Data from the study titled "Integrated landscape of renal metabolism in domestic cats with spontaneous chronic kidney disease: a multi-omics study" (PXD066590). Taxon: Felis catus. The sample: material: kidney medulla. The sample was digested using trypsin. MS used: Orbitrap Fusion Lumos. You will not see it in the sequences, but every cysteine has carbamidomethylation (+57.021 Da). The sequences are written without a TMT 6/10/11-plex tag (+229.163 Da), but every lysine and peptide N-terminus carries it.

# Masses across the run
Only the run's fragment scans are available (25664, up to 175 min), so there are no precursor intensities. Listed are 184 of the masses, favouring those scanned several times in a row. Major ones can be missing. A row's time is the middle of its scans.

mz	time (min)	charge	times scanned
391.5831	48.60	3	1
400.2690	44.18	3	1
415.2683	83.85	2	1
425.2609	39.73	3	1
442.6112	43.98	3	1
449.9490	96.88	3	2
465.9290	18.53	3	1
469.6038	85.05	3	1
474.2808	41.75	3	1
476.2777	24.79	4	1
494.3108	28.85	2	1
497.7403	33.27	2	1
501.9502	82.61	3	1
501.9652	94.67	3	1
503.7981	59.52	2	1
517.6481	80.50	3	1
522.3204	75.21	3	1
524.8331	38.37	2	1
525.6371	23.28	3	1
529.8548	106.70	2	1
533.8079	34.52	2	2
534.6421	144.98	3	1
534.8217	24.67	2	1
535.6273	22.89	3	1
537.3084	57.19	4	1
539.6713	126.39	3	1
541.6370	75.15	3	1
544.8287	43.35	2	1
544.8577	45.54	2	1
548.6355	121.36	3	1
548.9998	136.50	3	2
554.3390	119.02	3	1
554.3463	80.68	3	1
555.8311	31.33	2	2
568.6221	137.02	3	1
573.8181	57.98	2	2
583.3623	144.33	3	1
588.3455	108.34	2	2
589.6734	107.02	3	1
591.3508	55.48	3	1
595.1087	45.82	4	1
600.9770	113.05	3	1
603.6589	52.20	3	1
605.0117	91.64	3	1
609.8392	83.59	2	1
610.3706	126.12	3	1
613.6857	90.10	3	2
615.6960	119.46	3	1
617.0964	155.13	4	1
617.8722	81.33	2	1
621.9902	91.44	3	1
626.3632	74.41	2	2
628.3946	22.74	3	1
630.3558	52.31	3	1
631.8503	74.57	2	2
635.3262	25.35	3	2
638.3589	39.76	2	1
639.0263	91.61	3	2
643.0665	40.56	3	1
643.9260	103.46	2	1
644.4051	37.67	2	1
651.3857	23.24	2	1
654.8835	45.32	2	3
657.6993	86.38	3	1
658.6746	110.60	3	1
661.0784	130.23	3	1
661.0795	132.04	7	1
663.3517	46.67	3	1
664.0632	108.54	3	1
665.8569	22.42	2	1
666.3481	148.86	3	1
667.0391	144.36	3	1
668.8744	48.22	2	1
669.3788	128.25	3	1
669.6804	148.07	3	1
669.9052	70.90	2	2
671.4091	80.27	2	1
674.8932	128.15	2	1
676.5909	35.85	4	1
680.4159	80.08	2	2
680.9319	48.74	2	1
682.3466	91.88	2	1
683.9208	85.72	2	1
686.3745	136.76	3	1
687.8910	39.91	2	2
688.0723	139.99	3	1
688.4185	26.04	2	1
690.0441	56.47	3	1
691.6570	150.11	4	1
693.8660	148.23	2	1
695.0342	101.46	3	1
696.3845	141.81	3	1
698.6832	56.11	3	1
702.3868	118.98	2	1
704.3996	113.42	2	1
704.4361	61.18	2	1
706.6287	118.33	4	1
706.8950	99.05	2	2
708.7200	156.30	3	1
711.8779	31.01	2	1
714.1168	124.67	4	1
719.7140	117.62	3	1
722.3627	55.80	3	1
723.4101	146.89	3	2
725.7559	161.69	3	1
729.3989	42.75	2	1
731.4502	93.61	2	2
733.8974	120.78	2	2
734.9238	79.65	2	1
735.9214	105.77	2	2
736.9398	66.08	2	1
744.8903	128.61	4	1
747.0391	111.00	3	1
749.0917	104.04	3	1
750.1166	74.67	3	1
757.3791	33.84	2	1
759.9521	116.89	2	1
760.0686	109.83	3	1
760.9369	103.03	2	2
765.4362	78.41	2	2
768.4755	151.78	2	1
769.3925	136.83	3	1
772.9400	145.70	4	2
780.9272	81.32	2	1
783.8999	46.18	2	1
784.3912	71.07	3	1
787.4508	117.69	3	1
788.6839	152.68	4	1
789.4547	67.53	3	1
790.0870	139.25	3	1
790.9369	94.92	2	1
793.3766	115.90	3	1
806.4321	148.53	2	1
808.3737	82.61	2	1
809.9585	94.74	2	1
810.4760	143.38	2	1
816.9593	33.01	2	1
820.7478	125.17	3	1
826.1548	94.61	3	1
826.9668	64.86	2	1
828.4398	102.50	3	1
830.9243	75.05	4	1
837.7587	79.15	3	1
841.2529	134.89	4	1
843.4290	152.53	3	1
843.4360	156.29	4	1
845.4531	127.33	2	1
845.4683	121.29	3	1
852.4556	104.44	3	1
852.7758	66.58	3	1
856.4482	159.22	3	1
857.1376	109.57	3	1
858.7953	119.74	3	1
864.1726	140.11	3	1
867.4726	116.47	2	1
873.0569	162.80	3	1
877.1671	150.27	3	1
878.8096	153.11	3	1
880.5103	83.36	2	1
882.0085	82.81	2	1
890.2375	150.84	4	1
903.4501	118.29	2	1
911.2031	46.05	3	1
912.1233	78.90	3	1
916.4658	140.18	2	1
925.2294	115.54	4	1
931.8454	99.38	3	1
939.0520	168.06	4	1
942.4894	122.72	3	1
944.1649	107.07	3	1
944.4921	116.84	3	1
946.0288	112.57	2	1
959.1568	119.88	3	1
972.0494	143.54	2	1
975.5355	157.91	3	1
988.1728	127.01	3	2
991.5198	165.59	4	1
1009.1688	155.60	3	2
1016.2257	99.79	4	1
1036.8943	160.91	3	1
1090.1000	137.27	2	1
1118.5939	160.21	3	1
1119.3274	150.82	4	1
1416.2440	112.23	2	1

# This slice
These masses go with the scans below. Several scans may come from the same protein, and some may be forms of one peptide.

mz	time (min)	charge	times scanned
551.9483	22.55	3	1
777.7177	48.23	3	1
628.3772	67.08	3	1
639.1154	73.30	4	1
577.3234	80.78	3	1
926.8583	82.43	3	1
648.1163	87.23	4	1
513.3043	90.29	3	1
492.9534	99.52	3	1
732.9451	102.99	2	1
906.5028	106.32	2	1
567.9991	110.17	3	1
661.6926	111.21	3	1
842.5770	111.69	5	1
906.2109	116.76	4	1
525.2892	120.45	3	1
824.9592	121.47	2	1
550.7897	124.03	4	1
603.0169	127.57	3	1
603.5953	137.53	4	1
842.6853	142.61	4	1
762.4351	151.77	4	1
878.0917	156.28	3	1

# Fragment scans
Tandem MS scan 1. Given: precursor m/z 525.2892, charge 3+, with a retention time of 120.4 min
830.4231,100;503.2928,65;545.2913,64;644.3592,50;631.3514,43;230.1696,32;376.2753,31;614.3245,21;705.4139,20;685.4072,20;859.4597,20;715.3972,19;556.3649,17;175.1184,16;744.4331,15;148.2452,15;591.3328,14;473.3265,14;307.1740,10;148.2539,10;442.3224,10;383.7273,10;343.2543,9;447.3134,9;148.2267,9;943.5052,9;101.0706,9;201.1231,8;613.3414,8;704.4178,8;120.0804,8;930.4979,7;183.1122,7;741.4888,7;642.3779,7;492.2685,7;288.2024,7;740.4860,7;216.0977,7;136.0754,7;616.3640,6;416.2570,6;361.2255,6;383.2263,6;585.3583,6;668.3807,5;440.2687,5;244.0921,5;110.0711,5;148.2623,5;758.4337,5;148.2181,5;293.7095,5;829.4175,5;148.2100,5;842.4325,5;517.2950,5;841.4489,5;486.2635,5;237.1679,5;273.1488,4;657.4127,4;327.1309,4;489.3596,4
Top candidate: WEVADLQSQLR
Reliability: near certain, 99%
Protein: Ubiquinol-cytochrome c reductase core protein 2 (UQCRC2, A0ABI7YQ76)
Interpreted peaks: imm(Q) (101.0706); y1 (175.1184); int(QS) (216.0977); cleaved tag (230.1696); y2 (288.2024); y5-H2O++ (307.1740); y4-NH3 (486.2635); y4 (503.2928); a2 (517.2950); b2 (545.2913); y5-H2O (613.3414); y5-NH3 (614.3245); a3 (616.3640); y5 (631.3514); b3 (644.3592); b4 (715.3972); y6 (744.4331); b5 (830.4231); y7-H2O (841.4489); y7-NH3 (842.4325); y7 (859.4597); y8 (930.4979); b6 (943.5052)

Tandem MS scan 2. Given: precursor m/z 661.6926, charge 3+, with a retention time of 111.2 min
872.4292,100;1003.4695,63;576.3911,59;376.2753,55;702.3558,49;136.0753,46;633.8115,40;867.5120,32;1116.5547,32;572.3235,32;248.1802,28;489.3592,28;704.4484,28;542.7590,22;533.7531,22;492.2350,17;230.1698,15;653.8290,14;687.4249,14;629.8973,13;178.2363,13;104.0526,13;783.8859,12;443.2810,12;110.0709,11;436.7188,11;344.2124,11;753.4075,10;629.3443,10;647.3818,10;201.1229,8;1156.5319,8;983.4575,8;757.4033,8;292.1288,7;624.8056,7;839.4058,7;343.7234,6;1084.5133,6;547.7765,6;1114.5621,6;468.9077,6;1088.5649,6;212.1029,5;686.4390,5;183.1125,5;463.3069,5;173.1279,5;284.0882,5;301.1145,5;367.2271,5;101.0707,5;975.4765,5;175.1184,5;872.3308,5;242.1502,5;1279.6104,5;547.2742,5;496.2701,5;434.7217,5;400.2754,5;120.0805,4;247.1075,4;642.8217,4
Top candidate: NVEGQDMLYQSLK
Reliability: near certain, 99%
Protein: AP complex subunit beta (AP2B1, A0ABI7YT77)
Interpreted peaks: imm(Q) (101.0707); imm(M) (104.0526); imm(Y) (136.0753); int(SL-CO) (173.1279); int(SL-H2O) (183.1125); int(SL) (201.1229); cleaved tag (230.1698); int(YQ) (292.1288); int(GQD) (301.1145); y4-H2O++ (343.7234); b1 (344.2124); y1 (376.2753); b2 (443.2810); y2 (489.3592); b3 (572.3235); y3 (576.3911); b4 (629.3443); y4-H2O (686.4390); y4-NH3 (687.4249); y4 (704.4484); b5 (757.4033); y5 (867.5120); b6 (872.4292); a7 (975.4765); b7 (1003.4695); a8 (1088.5649); b8 (1116.5547); b9 (1279.6104)

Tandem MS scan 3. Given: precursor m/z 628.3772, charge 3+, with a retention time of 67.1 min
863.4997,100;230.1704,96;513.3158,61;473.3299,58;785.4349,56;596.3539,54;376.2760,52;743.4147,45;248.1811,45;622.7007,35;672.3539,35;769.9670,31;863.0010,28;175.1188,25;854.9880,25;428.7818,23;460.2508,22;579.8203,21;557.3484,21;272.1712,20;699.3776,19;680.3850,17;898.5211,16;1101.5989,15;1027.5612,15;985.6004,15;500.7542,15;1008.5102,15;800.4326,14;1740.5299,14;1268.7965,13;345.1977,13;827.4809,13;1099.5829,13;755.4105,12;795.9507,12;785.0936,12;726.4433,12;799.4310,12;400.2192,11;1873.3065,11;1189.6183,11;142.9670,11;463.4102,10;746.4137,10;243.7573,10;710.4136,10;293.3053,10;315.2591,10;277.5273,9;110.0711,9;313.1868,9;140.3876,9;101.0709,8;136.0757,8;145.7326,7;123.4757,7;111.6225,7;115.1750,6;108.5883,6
Top candidate: DGNVGLIQ[+0.9840]LNRPK
Reliability: near certain, 99%
Protein: Enoyl-CoA hydratase, mitochondrial (A0ABI7X9J1)
Interpreted peaks: cleaved tag (230.1704); b1 (345.1977); y1 (376.2760); y5++ (428.7818); y2 (473.3299); precursor-NH3+++ (622.7007); b5 (672.3539); y4-NH3 (726.4433); y12++ (769.9670); b6 (785.4349); b7 (898.5211); y6 (985.6004); b8 (1027.5612); y9 (1268.7965)

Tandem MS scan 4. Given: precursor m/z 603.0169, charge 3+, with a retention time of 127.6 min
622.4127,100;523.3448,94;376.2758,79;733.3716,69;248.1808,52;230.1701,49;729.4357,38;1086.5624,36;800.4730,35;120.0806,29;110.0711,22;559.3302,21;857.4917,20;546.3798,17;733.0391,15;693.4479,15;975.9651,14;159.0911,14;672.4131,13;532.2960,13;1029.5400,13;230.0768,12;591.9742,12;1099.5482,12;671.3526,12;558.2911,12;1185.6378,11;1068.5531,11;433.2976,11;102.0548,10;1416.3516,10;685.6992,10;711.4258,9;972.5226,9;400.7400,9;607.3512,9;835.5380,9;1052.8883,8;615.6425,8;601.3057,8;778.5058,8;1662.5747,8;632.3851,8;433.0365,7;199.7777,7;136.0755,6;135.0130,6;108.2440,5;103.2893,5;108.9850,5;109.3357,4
Top candidate: ISELGAGN[+0.9840]GGVVFK
Reliability: near certain, 99%
Protein: Dual specificity mitogen-activated protein kinase kinase 1 (MAP2K1, A0ABI7XUF0)
Interpreted peaks: imm(E) (102.0548); imm(F) (120.0806); int(GN[+0.9840]G) (230.0768); cleaved tag (230.1701); y1 (376.2758); y2 (523.3448); b3 (559.3302); y3 (622.4127); b4 (672.4131); b5-H2O (711.4258); b5 (729.4357); y5 (778.5058); b6 (800.4730); b7 (857.4917); b8 (972.5226); b9 (1029.5400); b10-H2O (1068.5531); b10 (1086.5624); b11 (1185.6378)

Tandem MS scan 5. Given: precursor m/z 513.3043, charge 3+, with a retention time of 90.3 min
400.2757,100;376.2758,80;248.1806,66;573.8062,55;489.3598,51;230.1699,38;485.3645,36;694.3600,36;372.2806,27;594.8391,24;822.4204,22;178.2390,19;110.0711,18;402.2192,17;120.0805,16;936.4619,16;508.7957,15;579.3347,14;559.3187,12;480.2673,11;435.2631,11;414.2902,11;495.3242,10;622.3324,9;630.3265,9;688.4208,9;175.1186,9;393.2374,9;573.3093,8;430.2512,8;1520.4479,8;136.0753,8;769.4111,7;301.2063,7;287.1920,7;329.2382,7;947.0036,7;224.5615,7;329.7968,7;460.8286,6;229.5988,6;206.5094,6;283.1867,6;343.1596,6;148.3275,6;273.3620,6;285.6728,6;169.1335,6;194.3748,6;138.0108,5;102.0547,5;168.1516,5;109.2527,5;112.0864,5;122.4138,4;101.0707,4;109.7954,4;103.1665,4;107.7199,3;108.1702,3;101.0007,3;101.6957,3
Top candidate: YSVDQNLLK
Reliability: near certain, 99%
Protein: Thimet oligopeptidase (THOP1, A0ABI7YAK7)
Interpreted peaks: imm(Q) (101.0707); imm(Y) (136.0753); cleaved tag (230.1699); int(VDQ) (343.1596); y1 (376.2758); b1 (393.2374); b2 (480.2673); y2 (489.3598); b3 (579.3347); b4 (694.3600); b5 (822.4204); b6 (936.4619)

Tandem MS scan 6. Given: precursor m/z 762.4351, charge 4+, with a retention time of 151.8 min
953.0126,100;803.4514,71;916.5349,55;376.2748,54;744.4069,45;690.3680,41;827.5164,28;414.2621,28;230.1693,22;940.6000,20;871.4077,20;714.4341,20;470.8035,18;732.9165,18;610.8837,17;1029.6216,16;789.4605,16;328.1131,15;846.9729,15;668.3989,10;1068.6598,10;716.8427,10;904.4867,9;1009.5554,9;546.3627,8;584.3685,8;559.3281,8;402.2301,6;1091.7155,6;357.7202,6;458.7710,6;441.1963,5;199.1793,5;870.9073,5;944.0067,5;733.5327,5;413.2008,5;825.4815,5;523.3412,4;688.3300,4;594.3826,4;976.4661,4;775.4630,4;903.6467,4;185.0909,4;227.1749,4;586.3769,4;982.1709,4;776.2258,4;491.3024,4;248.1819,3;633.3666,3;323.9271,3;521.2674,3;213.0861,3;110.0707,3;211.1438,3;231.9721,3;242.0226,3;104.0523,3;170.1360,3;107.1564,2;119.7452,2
Top candidate: ELSMIILLPDDIEDESTGLKK
Reliability: near certain, 99%
Protein: Serpin domain-containing protein (SERPINB1, A0ABI7ZJH1)
Interpreted peaks: imm(M) (104.0523); int(PD-CO) (185.0909); int(II-CO) (199.1793); int(LP) (211.1438); int(PD) (213.0861); int(II) (227.1749); cleaved tag (230.1693); int(PDD) (328.1131); y1 (376.2748); int(LPDD) (441.1963); y6++ (546.3627); b3 (559.3281); y7++ (610.8837); y8++ (668.3989); b4 (690.3680); y9++ (732.9165); y2 (733.5327); a5 (775.4630); y10++ (789.4605); b5 (803.4514); y11++ (846.9729); y12++ (904.4867); b6 (916.5349); y13-H2O++ (944.0067); y13++ (953.0126); y14++ (1009.5554); b7 (1029.6216); y6 (1091.7155)

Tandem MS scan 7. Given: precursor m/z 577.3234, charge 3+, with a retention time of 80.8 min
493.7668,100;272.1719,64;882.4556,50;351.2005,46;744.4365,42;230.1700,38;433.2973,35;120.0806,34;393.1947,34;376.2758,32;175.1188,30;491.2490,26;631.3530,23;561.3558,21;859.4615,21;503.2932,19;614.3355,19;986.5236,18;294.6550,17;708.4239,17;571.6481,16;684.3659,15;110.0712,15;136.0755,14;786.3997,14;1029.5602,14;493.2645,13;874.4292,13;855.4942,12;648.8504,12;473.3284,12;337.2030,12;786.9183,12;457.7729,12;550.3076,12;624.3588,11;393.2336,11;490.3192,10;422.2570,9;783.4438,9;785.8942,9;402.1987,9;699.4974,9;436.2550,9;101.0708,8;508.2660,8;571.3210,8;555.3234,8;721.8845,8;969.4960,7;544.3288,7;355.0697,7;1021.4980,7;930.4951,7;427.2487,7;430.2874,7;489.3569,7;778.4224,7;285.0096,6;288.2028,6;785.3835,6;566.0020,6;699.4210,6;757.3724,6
Relative to scan 1, the neutral mass is about 156.10 Da heavier. The peaks in common include scan 1's y1, y2, y4, y5, y6, y7 and y8. Moved by the same mass: scan 1's b5 to 986.5236 (b6 here).
Top candidate: RWEVADLQSQLR
Reliability: near certain, 99%
Protein: Ubiquinol-cytochrome c reductase core protein 2 (UQCRC2, A0ABI7YQ76)
Interpreted peaks: imm(Q) (101.0708); y1 (175.1188); cleaved tag (230.1700); y2 (288.2028); b3++ (351.2005); b5-H2O++ (427.2487); b5++ (436.2550); b6++ (493.7668); y4 (503.2932); b7++ (550.3076); b2-NH3 (555.3234); precursor-H2O+++ (571.3210); precursor-NH3+++ (571.6481); b8++ (614.3355); y5 (631.3530); b9-H2O++ (648.8504); b3-NH3 (684.3659); b10++ (721.8845); y6 (744.4365); b11++ (778.4224); y7 (859.4615); y8 (930.4951); b6-NH3 (969.4960); b6 (986.5236); y9 (1029.5602)

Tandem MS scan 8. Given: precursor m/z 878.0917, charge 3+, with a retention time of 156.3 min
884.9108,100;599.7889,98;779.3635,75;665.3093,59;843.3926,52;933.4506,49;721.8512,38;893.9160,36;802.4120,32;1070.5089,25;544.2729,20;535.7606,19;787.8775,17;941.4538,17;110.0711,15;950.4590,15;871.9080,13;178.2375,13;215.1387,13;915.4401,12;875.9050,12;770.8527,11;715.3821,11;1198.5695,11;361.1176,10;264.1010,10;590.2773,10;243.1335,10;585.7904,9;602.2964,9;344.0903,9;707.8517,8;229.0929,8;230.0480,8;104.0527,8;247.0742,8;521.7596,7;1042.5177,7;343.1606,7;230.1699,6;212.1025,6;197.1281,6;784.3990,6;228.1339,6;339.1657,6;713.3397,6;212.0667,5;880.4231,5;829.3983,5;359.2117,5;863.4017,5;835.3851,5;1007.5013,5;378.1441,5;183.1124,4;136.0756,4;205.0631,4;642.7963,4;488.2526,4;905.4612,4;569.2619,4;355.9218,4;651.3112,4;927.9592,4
Top candidate: EENLSMHQMLDQTLLELNNM
Reliability: near certain, 99%
Protein: Tropomyosin 1 (TPM1, A0ABI7YX75)
Interpreted peaks: imm(M) (104.0527); imm(H) (110.0711); int(TL-H2O) (197.1281); int(TL) (215.1387); int(NL) (228.1339); int(NN) (229.0929); cleaved tag (230.1699); int(LE) (243.1335); y2-NH3 (247.0742); y2 (264.1010); b1 (359.2117); y3-NH3 (361.1176); y3 (378.1441); b2 (488.2526); b7++ (535.7606); b8++ (599.7889); b3 (602.2964); b9++ (665.3093); b10-NH3++ (713.3397); b4 (715.3821); b10++ (721.8512); b11-NH3++ (770.8527); b11++ (779.3635); b5-H2O (784.3990); b5 (802.4120); b12++ (843.3926); b13-H2O++ (884.9108); b13++ (893.9160); a6 (905.4612); b6-H2O (915.4401); b6 (933.4506); b14-H2O++ (941.4538); b14++ (950.4590); a7 (1042.5177); b7 (1070.5089); b8 (1198.5695)

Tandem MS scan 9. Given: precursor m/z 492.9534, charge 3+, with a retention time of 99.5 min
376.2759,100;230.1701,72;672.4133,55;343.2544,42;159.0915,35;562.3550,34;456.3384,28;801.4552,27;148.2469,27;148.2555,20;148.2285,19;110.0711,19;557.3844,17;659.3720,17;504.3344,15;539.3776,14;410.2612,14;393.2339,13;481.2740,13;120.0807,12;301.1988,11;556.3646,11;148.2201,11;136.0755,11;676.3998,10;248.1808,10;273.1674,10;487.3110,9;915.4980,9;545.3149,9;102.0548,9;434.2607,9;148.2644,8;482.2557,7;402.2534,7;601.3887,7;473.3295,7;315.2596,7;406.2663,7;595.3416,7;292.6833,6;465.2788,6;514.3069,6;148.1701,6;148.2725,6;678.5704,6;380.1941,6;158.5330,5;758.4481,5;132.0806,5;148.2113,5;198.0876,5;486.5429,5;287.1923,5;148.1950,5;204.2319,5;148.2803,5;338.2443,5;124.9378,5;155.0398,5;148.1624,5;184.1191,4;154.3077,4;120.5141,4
Top candidate: IITDENWK
Reliability: near certain, 99%
Protein: Thioredoxin domain-containing protein (TMX1, A0ABI7WIG3)
Interpreted peaks: imm(E) (102.0548); imm(W) (159.0915); cleaved tag (230.1701); y2-NH3++ (273.1674); a1 (315.2596); b1 (343.2544); y1 (376.2759); b2 (456.3384); b3-H2O (539.3776); b3 (557.3844); y2 (562.3550); y3-NH3 (659.3720); b4 (672.4133); y3 (676.3998); b5 (801.4552); b6 (915.4980)

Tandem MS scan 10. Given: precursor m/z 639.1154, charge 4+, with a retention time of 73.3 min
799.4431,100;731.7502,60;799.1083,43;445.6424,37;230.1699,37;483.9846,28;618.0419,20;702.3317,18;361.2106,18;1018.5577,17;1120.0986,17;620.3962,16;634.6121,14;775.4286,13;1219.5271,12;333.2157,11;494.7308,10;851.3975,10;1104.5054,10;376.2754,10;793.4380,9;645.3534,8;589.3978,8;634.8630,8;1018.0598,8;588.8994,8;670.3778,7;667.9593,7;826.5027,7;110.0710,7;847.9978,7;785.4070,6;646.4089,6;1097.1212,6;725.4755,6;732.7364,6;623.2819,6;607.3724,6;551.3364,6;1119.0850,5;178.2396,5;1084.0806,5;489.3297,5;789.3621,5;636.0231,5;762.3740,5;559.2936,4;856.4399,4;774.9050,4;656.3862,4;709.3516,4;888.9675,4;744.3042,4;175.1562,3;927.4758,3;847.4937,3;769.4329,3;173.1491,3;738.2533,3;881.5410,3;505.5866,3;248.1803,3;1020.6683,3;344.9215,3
Top candidate: MPEDSLSDDKKPFK
Reliability: near certain, 99%
Protein: Caldesmon 1 (CALD1, A0ABI7WW06)
Interpreted peaks: cleaved tag (230.1699); a1 (333.2157); b1 (361.2106); y1 (376.2754); y5+++ (445.6424); y6+++ (483.9846); y4++ (489.3297); y8+++ (551.3364); y10+++ (618.0419); y3 (620.3962); precursor-H2O++++ (634.6121); precursor-NH3++++ (634.8630); b11+++ (645.3534); y11+++ (656.3862); y5++ (667.9593); b4 (702.3317); y6++ (725.4755); y13+++ (731.7502); b5 (789.3621); y8++ (826.5027); y13++ (1097.1212); b8 (1104.5054); b9 (1219.5271)

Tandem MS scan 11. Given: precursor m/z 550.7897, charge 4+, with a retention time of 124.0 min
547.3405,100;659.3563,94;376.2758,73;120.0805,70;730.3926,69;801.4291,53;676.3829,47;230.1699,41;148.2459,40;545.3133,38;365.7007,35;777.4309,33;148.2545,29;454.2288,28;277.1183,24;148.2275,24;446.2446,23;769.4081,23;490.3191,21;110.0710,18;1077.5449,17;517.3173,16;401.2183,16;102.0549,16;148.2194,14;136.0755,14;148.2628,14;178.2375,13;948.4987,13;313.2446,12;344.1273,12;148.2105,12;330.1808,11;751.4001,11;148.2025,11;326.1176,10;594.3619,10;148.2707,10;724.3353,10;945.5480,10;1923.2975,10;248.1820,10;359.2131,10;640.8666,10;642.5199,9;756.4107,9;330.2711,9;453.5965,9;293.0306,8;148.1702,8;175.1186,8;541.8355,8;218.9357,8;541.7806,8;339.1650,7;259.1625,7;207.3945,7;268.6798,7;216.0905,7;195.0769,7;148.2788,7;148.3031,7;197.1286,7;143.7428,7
Top candidate: ESVNAAFEMTLTEGNK via the M+1 peak
Reliability: near certain, 99%
Protein: Enoyl-CoA hydratase, mitochondrial (A0ABI7X9J1)
Interpreted peaks: imm(E) (102.0549); imm(F) (120.0805); cleaved tag (230.1699); int(FE) (277.1183); y4-NH3++ (330.1808); b1 (359.2131); y1 (376.2758); b2 (446.2446); y2 (490.3191); a3 (517.3173); b3 (545.3133); y3 (547.3405); b4 (659.3563); y4 (676.3829); b5 (730.3926); y5 (777.4309); b6 (801.4291); b7 (948.4987); b8 (1077.5449)

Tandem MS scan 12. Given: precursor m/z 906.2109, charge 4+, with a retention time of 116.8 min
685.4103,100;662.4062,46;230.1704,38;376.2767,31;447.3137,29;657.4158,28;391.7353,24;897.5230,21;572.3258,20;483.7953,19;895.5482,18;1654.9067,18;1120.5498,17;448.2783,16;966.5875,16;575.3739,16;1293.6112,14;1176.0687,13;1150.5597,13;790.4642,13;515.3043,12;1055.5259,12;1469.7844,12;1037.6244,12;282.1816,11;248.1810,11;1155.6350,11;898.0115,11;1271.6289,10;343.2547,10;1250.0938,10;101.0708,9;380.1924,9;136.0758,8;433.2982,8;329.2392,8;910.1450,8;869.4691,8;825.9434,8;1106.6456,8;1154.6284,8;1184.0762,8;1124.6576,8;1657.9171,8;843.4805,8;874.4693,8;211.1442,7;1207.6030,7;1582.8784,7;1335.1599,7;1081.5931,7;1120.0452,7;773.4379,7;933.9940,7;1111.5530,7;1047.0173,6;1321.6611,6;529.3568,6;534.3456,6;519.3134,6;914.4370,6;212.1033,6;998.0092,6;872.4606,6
Top candidate: VADGLPLAASMQEDEQSGRDLQQYQSQAK
Reliability: near certain, 99%
Protein: Vesicle-trafficking protein SEC22b (SEC22B, A0ABI8AGX0)
Interpreted peaks: imm(Q) (101.0708); imm(Y) (136.0758); int(LP) (211.1442); cleaved tag (230.1704); int(PLA) (282.1816); b1 (329.2392); y1 (376.2767); y2 (447.3137); b3 (515.3043); b4 (572.3258); y3 (575.3739); a5 (657.4158); y4 (662.4062); b5 (685.4103); y5-NH3 (773.4379); y5 (790.4642); y12++ (825.9434); b7 (895.5482); b8 (966.5875); y15++ (998.0092); b9 (1037.6244); y16-NH3++ (1047.0173); y16++ (1055.5259); y7 (1081.5931); b10-H2O (1106.6456); y17++ (1120.0452); y17++ isotope (1120.5498); b10 (1124.6576); b20++ (1150.5597); y18++ (1184.0762); b23++ (1335.1599)

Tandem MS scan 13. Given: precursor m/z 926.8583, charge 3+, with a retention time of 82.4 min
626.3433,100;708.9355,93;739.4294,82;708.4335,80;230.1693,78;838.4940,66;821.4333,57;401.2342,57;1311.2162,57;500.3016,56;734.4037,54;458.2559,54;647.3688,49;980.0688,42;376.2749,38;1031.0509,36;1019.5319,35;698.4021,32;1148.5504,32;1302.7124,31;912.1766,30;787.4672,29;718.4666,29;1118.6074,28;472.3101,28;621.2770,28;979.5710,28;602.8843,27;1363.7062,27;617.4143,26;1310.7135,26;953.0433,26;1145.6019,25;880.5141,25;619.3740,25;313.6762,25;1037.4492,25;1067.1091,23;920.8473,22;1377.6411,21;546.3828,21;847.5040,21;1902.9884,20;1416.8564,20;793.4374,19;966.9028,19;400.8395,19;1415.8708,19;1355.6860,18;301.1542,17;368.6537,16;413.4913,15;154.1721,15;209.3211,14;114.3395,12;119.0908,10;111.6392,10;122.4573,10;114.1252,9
Top candidate: GNVFSSPTVSGTPNKETAGLK
Reliability: near certain, 99%
Protein: Caldesmon 1 (CALD1, A0ABI7WW06)
Interpreted peaks: cleaved tag (230.1693); y1 (376.2749); b2 (401.2342); a3 (472.3101); b3 (500.3016); y3 (546.3828); y7++ (602.8843); y4 (617.4143); a4 (619.3740); b4 (647.3688); int(PNKE) (698.4021); y9++ (708.4335); y9++ isotope (708.9355); y5 (718.4666); b5 (734.4037); y11++ (787.4672); a6 (793.4374); b6 (821.4333); y6 (847.5040); y13++ (880.5141); precursor-H2O+++ (920.8473); y15++ (979.5710); y15++ isotope (980.0688); b8 (1019.5319); b16++ (1031.0509); b9 (1118.6074); b19++ (1145.6019); b12 (1363.7062); y9 (1415.8708)

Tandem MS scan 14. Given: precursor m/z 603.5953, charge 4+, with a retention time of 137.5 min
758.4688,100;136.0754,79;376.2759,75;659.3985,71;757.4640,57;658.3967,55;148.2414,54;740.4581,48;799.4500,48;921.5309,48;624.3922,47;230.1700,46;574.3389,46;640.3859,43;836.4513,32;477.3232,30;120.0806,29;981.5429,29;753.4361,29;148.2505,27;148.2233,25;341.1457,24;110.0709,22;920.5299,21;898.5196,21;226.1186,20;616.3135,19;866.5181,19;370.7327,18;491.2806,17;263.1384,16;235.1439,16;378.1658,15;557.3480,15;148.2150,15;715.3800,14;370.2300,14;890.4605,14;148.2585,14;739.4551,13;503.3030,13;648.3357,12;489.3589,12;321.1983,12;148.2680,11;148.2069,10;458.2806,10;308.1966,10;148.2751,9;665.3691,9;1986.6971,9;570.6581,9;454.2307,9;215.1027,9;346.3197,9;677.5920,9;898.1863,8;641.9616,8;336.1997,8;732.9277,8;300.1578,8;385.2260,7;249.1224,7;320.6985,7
Top candidate: TTAAPAGVPPLPQDLEFTK
Reliability: near certain, 99%
Protein: Ubiquinol-cytochrome c reductase core protein 2 (UQCRC2, A0ABI7YQ76)
Interpreted peaks: imm(F) (120.0806); int(PAG) (226.1186); cleaved tag (230.1700); int(PPL) (308.1966); int(PQD) (341.1457); y1 (376.2759); int(EFT) (378.1658); int(LPQD) (454.2307); y2 (477.3232); y6++ (491.2806); b3 (503.3030); b4 (574.3389); y3 (624.3922); int(PPLPQD) (648.3357); y4 (753.4361); b7 (799.4500); y5 (866.5181); b8 (898.5196); y6 (981.5429)

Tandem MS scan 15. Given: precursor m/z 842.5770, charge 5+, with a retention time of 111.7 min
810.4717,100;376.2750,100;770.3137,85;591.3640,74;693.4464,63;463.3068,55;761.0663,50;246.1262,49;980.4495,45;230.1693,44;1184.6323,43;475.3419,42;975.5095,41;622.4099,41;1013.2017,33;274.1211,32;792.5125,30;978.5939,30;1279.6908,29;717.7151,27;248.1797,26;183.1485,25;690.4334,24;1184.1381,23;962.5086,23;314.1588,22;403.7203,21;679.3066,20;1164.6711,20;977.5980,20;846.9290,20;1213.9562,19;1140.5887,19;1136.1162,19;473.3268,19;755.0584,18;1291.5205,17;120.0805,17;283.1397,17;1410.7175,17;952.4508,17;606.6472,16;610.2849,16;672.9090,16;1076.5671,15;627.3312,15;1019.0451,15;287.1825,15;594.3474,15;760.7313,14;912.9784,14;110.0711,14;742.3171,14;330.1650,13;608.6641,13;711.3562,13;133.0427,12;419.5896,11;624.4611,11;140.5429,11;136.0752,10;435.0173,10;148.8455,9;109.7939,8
Top candidate: YGCCPIPNAVCCSDHLHCCPQDTVCDLVQSK
Reliability: very likely, 90%
Protein: G-protein coupled receptors family 2 profile 1 domain-containing protein (GRN, A0ABI7ZKN1)
Interpreted peaks: imm(H) (110.0711); imm(C(cam)) (133.0427); imm(Y) (136.0752); cleaved tag (230.1693); int(PNA) (283.1397); y3-H2O++ (287.1825); y1 (376.2750); y2 (463.3068); y3 (591.3640); b3 (610.2849); y4 (690.4334); a4 (742.3171); b4 (770.3137); a6 (952.4508); b6 (980.4495); b26+++ (1136.1162)

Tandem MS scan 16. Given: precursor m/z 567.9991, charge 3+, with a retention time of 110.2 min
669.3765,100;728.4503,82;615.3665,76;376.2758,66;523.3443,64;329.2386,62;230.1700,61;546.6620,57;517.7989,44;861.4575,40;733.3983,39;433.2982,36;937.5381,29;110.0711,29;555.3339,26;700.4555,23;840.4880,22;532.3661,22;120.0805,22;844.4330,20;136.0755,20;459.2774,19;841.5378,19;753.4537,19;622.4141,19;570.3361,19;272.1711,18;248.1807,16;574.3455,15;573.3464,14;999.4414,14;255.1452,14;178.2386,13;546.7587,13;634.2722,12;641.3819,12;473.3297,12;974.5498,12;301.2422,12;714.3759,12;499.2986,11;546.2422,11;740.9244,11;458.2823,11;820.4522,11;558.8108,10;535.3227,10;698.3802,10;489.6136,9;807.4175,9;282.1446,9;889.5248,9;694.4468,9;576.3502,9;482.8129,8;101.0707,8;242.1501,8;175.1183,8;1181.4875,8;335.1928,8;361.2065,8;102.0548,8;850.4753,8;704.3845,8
Top candidate: TQVGLIQYANIPR
Reliability: near certain, 99%
Protein: VWFA domain-containing protein (ITGA2, A0ABI7XWL7)
Interpreted peaks: imm(Q) (101.0707); imm(Y) (136.0755); y1 (175.1183); cleaved tag (230.1700); y2-NH3 (255.1452); y2 (272.1711); b2 (459.2774); y4 (499.2986); y5 (570.3361); b4 (615.3665); a5 (700.4555); b5 (728.4503); y6 (733.3983); b6 (841.5378); y7-NH3 (844.4330); y7 (861.4575); y8 (974.5498)

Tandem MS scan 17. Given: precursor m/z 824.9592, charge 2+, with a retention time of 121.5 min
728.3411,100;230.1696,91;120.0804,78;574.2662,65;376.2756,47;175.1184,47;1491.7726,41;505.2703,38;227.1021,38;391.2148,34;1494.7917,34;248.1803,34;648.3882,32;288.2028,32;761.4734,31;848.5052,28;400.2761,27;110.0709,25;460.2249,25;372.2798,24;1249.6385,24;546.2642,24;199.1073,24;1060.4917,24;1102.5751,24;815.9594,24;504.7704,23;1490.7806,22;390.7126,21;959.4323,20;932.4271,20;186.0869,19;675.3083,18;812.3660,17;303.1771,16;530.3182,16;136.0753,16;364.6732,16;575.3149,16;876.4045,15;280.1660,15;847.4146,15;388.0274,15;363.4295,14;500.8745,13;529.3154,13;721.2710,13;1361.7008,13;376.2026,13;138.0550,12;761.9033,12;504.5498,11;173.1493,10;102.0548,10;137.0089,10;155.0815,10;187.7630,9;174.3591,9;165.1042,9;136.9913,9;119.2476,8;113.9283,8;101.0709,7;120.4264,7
Top candidate: GLFTISPETGEIR
Reliability: near certain, 99%
Protein: Cadherin domain-containing protein (PCDH1, A0ABI8AH08)
Interpreted peaks: imm(E) (102.0548); imm(F) (120.0804); y1 (175.1184); cleaved tag (230.1696); y2 (288.2028); a2 (372.2798); b2 (400.2761); y5 (575.3149); b4 (648.3882); b5 (761.4734); precursor-H2O++ (815.9594); b6 (848.5052); y10 (1102.5751); y11 (1249.6385); b11 (1361.7008)

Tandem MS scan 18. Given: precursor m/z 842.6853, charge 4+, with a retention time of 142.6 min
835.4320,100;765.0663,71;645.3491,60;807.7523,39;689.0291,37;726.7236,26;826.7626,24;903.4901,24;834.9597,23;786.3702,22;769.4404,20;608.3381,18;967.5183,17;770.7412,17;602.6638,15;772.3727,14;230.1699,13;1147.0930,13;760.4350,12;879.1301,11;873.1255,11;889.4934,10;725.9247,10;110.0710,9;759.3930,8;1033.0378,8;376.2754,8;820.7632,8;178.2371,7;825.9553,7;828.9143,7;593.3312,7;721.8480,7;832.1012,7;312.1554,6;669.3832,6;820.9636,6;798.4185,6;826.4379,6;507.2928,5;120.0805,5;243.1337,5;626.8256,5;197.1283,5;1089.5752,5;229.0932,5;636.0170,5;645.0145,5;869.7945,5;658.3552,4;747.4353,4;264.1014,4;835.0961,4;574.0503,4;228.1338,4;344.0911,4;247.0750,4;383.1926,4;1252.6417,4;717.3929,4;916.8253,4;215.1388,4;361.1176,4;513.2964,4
Relative to scan 8, this peptide measures about 735.46 Da heavier. Shared peaks include scan 8's y2. Shifted by that mass, divided by the ion's charge: scan 8's b7++ to 903.4901 (b12++ here), b8++ to 967.5183 (b13++ here), b9++ to 1033.0378 (b14++ here), b10++ to 1089.5752 (b15++ here), b11++ to 1147.0930 (b16++ here).
Top candidate: VAHAKEENLSMHQMLDQTLLELNNM
Reliability: near certain, 99%
Protein: Tropomyosin 1 (TPM1, A0ABI7YX75)
Interpreted peaks: imm(H) (110.0710); int(TL-H2O) (197.1283); int(TL) (215.1388); int(NL) (228.1338); int(NN) (229.0932); cleaved tag (230.1699); int(LE) (243.1337); y2-NH3 (247.0750); y2 (264.1014); y3-NH3 (361.1176); b10+++ (513.2964); b12+++ (602.6638); b13+++ (645.3491); b8++ (669.3832); b14+++ (689.0291); b9++ (725.9247); b15+++ (726.7236); b10-H2O++ (760.4350); b16+++ (765.0663); b10++ (769.4404); b17+++ (807.7523); b11-H2O++ (825.9553); b11++ (834.9597); b19+++ (879.1301); b12++ (903.4901); b20+++ (916.8253); b13++ (967.5183); b14++ (1033.0378); b15++ (1089.5752); b16++ (1147.0930); b18-H2O++ (1252.6417)

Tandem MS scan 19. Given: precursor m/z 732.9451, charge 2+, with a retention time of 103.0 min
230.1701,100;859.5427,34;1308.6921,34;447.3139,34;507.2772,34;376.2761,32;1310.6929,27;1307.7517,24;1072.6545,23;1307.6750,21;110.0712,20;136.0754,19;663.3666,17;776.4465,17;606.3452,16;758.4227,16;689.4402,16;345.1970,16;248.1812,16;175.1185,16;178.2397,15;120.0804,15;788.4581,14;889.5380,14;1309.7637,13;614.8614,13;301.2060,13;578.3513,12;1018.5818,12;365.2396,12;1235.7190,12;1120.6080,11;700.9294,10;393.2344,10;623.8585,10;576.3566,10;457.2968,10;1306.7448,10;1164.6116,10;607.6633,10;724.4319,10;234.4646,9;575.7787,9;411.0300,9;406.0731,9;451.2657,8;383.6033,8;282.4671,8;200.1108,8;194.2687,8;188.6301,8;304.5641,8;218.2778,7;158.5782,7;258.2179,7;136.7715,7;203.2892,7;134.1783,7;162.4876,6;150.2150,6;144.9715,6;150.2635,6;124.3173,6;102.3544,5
Top candidate: YNVGLLEAK
Reliability: near certain, 99%
Protein: VWFA domain-containing protein (ITGA2, A0ABI7XWL7)
Interpreted peaks: imm(Y) (136.0754); cleaved tag (230.1701); a1 (365.2396); y1 (376.2761); b1 (393.2344); y2 (447.3139); b2 (507.2772); y3 (576.3566); a3 (578.3513); b3 (606.3452); b4 (663.3666); y4 (689.4402); precursor-NH3++ (724.4319); b5 (776.4465); y6 (859.5427); b6 (889.5380); b7 (1018.5818); y8 (1072.6545)

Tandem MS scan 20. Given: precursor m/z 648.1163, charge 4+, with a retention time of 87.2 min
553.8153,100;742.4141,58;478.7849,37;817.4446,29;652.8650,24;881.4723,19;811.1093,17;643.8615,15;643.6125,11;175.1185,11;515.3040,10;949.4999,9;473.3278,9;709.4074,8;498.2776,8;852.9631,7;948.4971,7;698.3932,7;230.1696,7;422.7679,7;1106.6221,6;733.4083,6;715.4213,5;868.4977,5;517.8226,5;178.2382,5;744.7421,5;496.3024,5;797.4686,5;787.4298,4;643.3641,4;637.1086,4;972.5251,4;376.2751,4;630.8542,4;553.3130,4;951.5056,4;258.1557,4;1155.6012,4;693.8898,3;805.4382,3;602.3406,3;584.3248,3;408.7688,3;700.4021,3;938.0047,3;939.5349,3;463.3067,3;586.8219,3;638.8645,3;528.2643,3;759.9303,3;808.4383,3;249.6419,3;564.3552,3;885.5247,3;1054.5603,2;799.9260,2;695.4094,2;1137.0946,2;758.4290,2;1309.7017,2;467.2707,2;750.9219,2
Top candidate: QKEFDPTITDAGLSLPSRR
Reliability: near certain, 99%
Protein: Caldesmon 1 (CALD1, A0ABI7WW06)
Interpreted peaks: y1 (175.1185); cleaved tag (230.1696); y4-NH3++ (249.6419); y4++ (258.1557); b3++ (422.7679); y9++ (478.7849); b4++ (496.3024); y4-NH3 (498.2776); y4 (515.3040); int(PTITD) (528.2643); b5++ (553.8153); y11++ (586.8219); b6++ (602.3406); y12++ (643.3641); precursor-H2O++++ (643.6125); precursor-NH3++++ (643.8615); b7++ (652.8650); y13++ (693.8898); y6-NH3 (698.3932); b8-H2O++ (700.4021); b8++ (709.4074); y6 (715.4213); y14-H2O++ (733.4083); y14++ (742.4141); y18+++ (744.7421); b9-H2O++ (750.9219); b9++ (759.9303); y15++ (799.9260); b10-H2O++ (808.4383); b10++ (817.4446); b11++ (852.9631); y8-NH3 (868.4977); b12++ (881.4723); y8 (885.5247); y9-NH3 (939.5349); b14-H2O++ (972.5251); y10-NH3 (1054.5603); b5 (1106.6221); y11-NH3 (1155.6012)

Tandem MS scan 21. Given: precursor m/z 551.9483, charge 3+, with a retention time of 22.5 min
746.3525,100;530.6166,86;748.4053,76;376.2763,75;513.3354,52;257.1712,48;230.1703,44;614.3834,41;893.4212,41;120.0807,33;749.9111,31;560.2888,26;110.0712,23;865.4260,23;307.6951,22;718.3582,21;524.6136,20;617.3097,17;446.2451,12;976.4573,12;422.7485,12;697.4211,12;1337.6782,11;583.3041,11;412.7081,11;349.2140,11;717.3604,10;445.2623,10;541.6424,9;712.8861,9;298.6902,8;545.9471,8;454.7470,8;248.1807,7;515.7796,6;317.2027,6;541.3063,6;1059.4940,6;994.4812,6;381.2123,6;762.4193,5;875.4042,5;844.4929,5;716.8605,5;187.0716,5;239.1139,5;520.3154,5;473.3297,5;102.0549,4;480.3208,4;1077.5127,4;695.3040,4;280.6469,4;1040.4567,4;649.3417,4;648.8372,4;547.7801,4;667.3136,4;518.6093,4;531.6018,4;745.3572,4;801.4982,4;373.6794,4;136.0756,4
Top candidate: SQN[+0.9840]GEFM[+15.9949]THK
Reliability: very likely, 90%
Could also be: SQ[+0.9840]NGEFM[+15.9949]THK - long shot, 5%
Protein: Caldesmon 1 (CALD1, A0ABI7WW06)
Interpreted peaks for the leading candidate: imm(E) (102.0549); imm(H) (110.0712); imm(F) (120.0807); int(GE) (187.0716); cleaved tag (230.1703); int(TH) (239.1139); y2++ (257.1712); y3-H2O++ (298.6902); y3++ (307.6951); b1 (317.2027); y4-CH4SO++ (349.2140); y1 (376.2763); y4++ (381.2123); y5-CH4SO++ (422.7485); b2 (445.2623); y5++ (454.7470); y2 (513.3354); y7-CH4SO++ (515.7796); precursor-CH4SO+++ (530.6166); precursor-H2O+++ (545.9471); y7++ (547.7801); b3 (560.2888); y3 (614.3834); b4 (617.3097); y4-CH4SO (697.4211); a5 (718.3582); b5 (746.3525); y5-CH4SO (844.4929); a6 (865.4260); b6-H2O (875.4042); b6 (893.4212); b7-CH4SO (976.4573); b7 (1040.4567); b8-CH4SO (1077.5127)

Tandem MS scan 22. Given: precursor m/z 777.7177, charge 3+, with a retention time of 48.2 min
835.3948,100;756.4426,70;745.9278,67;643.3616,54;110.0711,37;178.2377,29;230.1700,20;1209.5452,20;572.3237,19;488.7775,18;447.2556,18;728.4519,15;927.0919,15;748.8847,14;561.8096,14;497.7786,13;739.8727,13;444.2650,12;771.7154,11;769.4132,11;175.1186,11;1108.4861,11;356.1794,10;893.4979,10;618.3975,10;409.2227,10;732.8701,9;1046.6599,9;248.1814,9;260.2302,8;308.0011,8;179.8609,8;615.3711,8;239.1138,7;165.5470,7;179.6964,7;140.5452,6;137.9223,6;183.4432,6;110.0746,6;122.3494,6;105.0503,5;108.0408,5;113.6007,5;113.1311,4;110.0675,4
Top candidate: VDQALHTQTSADPAEEYAR
Reliability: near certain, 99%
Protein: Thimet oligopeptidase (THOP1, A0ABI7YAK7)
Interpreted peaks: imm(H) (110.0711); y1 (175.1186); cleaved tag (230.1700); int(HT) (239.1138); y3 (409.2227); b2 (444.2650); b6++ (447.2556); b7-H2O++ (488.7775); b7++ (497.7786); b8++ (561.8096); b3 (572.3237); b4 (643.3616); a5 (728.4519); b12-H2O++ (739.8727); b12++ (748.8847); b5 (756.4426); precursor-H2O+++ (771.7154); y7 (835.3948); b6 (893.4979); y10 (1108.4861); y11 (1209.5452)

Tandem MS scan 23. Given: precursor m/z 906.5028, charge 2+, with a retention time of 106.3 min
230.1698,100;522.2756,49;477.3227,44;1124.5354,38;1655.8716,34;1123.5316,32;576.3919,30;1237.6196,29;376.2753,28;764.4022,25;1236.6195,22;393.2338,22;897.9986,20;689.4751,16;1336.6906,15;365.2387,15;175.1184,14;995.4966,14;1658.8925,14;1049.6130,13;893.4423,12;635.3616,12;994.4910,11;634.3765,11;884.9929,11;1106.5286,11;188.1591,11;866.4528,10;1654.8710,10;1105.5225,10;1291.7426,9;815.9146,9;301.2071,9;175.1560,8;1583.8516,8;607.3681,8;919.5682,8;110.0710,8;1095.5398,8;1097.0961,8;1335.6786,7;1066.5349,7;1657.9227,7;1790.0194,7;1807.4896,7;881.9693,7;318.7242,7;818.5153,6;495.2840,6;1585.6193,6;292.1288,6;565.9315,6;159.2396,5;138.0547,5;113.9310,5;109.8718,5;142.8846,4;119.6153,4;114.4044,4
Top candidate: YELEETEIVTK
Reliability: near certain, 99%
Protein: Caldesmon 1 (CALD1, A0ABI7WW06)
Interpreted peaks: cleaved tag (230.1698); a1 (365.2387); y1 (376.2753); b1 (393.2338); y2 (477.3227); b2 (522.2756); y3 (576.3919); a3 (607.3681); b3 (635.3616); y4 (689.4751); b4 (764.4022); y5 (818.5153); b5 (893.4423); precursor-NH3++ (897.9986); y6 (919.5682); b6 (994.4910); b6 isotope (995.4966); a7 (1095.5398); b7-H2O (1105.5225); b7-H2O isotope (1106.5286); b7 (1123.5316); b7 isotope (1124.5354); b8 (1236.6195); b8 isotope (1237.6196); b9 (1335.6786)

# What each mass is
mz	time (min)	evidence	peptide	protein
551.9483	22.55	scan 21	SQN[+0.9840]GEFM[+15.9949]THK (site uncertain)	CALD1
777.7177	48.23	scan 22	VDQALHTQTSADPAEEYAR	THOP1
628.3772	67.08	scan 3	DGNVGLIQ[+0.9840]LNRPK	Enoyl-CoA hydratase, mitochondrial (A0ABI7X9J1)
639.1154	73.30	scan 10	MPEDSLSDDKKPFK	CALD1
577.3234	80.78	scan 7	RWEVADLQSQLR	UQCRC2
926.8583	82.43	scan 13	GNVFSSPTVSGTPNKETAGLK	CALD1
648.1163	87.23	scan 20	QKEFDPTITDAGLSLPSRR	CALD1
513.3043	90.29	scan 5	YSVDQNLLK	THOP1
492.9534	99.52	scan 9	IITDENWK	TMX1
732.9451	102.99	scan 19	YNVGLLEAK	ITGA2
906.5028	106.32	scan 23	YELEETEIVTK	CALD1
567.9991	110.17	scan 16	TQVGLIQYANIPR	ITGA2
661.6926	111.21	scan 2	NVEGQDMLYQSLK	AP2B1
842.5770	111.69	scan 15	YGCCPIPNAVCCSDHLHCCPQDTVCDLVQSK	GRN
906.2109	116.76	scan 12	VADGLPLAASMQEDEQSGRDLQQYQSQAK	SEC22B
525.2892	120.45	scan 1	WEVADLQSQLR	UQCRC2
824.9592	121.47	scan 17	GLFTISPETGEIR	PCDH1
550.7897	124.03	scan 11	ESVNAAFEMTLTEGNK via the M+1 peak	Enoyl-CoA hydratase, mitochondrial (A0ABI7X9J1)
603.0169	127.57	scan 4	ISELGAGN[+0.9840]GGVVFK	MAP2K1
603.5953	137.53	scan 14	TTAAPAGVPPLPQDLEFTK	UQCRC2
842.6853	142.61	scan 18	VAHAKEENLSMHQMLDQTLLELNNM	TPM1
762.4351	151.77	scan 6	ELSMIILLPDDIEDESTGLKK	SERPINB1
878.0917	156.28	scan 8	EENLSMHQMLDQTLLELNNM	TPM1

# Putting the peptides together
- Scans 1, 7 and 14: 3 peptides of Ubiquinol-cytochrome c reductase core protein 2 (UQCRC2, A0ABI7YQ76). These scans cover residues 24-42 and 148-159 of its 453 residues.
- Scans 3 and 11: 2 peptides of Enoyl-CoA hydratase, mitochondrial (A0ABI7X9J1). These scans cover residues 268-280 and 466-481 of its 514 residues.
- Scans 5 and 22: 2 peptides of Thimet oligopeptidase (THOP1, A0ABI7YAK7). These scans cover residues 348-356 and 559-577 of its 686 residues.
- Scans 8 and 18: 2 peptides of Tropomyosin 1 (TPM1, A0ABI7YX75). These scans cover residues 302-326 of its 326 residues.
- Scans 10, 13, 20, 21 and 23: 5 peptides of Caldesmon 1 (CALD1, A0ABI7WW06). These scans cover residues 118-136, 160-170, 444-453, 574-587 and 671-691 of its 786 residues.
- Scans 16 and 19: 2 peptides of VWFA domain-containing protein (ITGA2, A0ABI7XWL7). These scans cover residues 26-34 and 205-217 of its 1177 residues.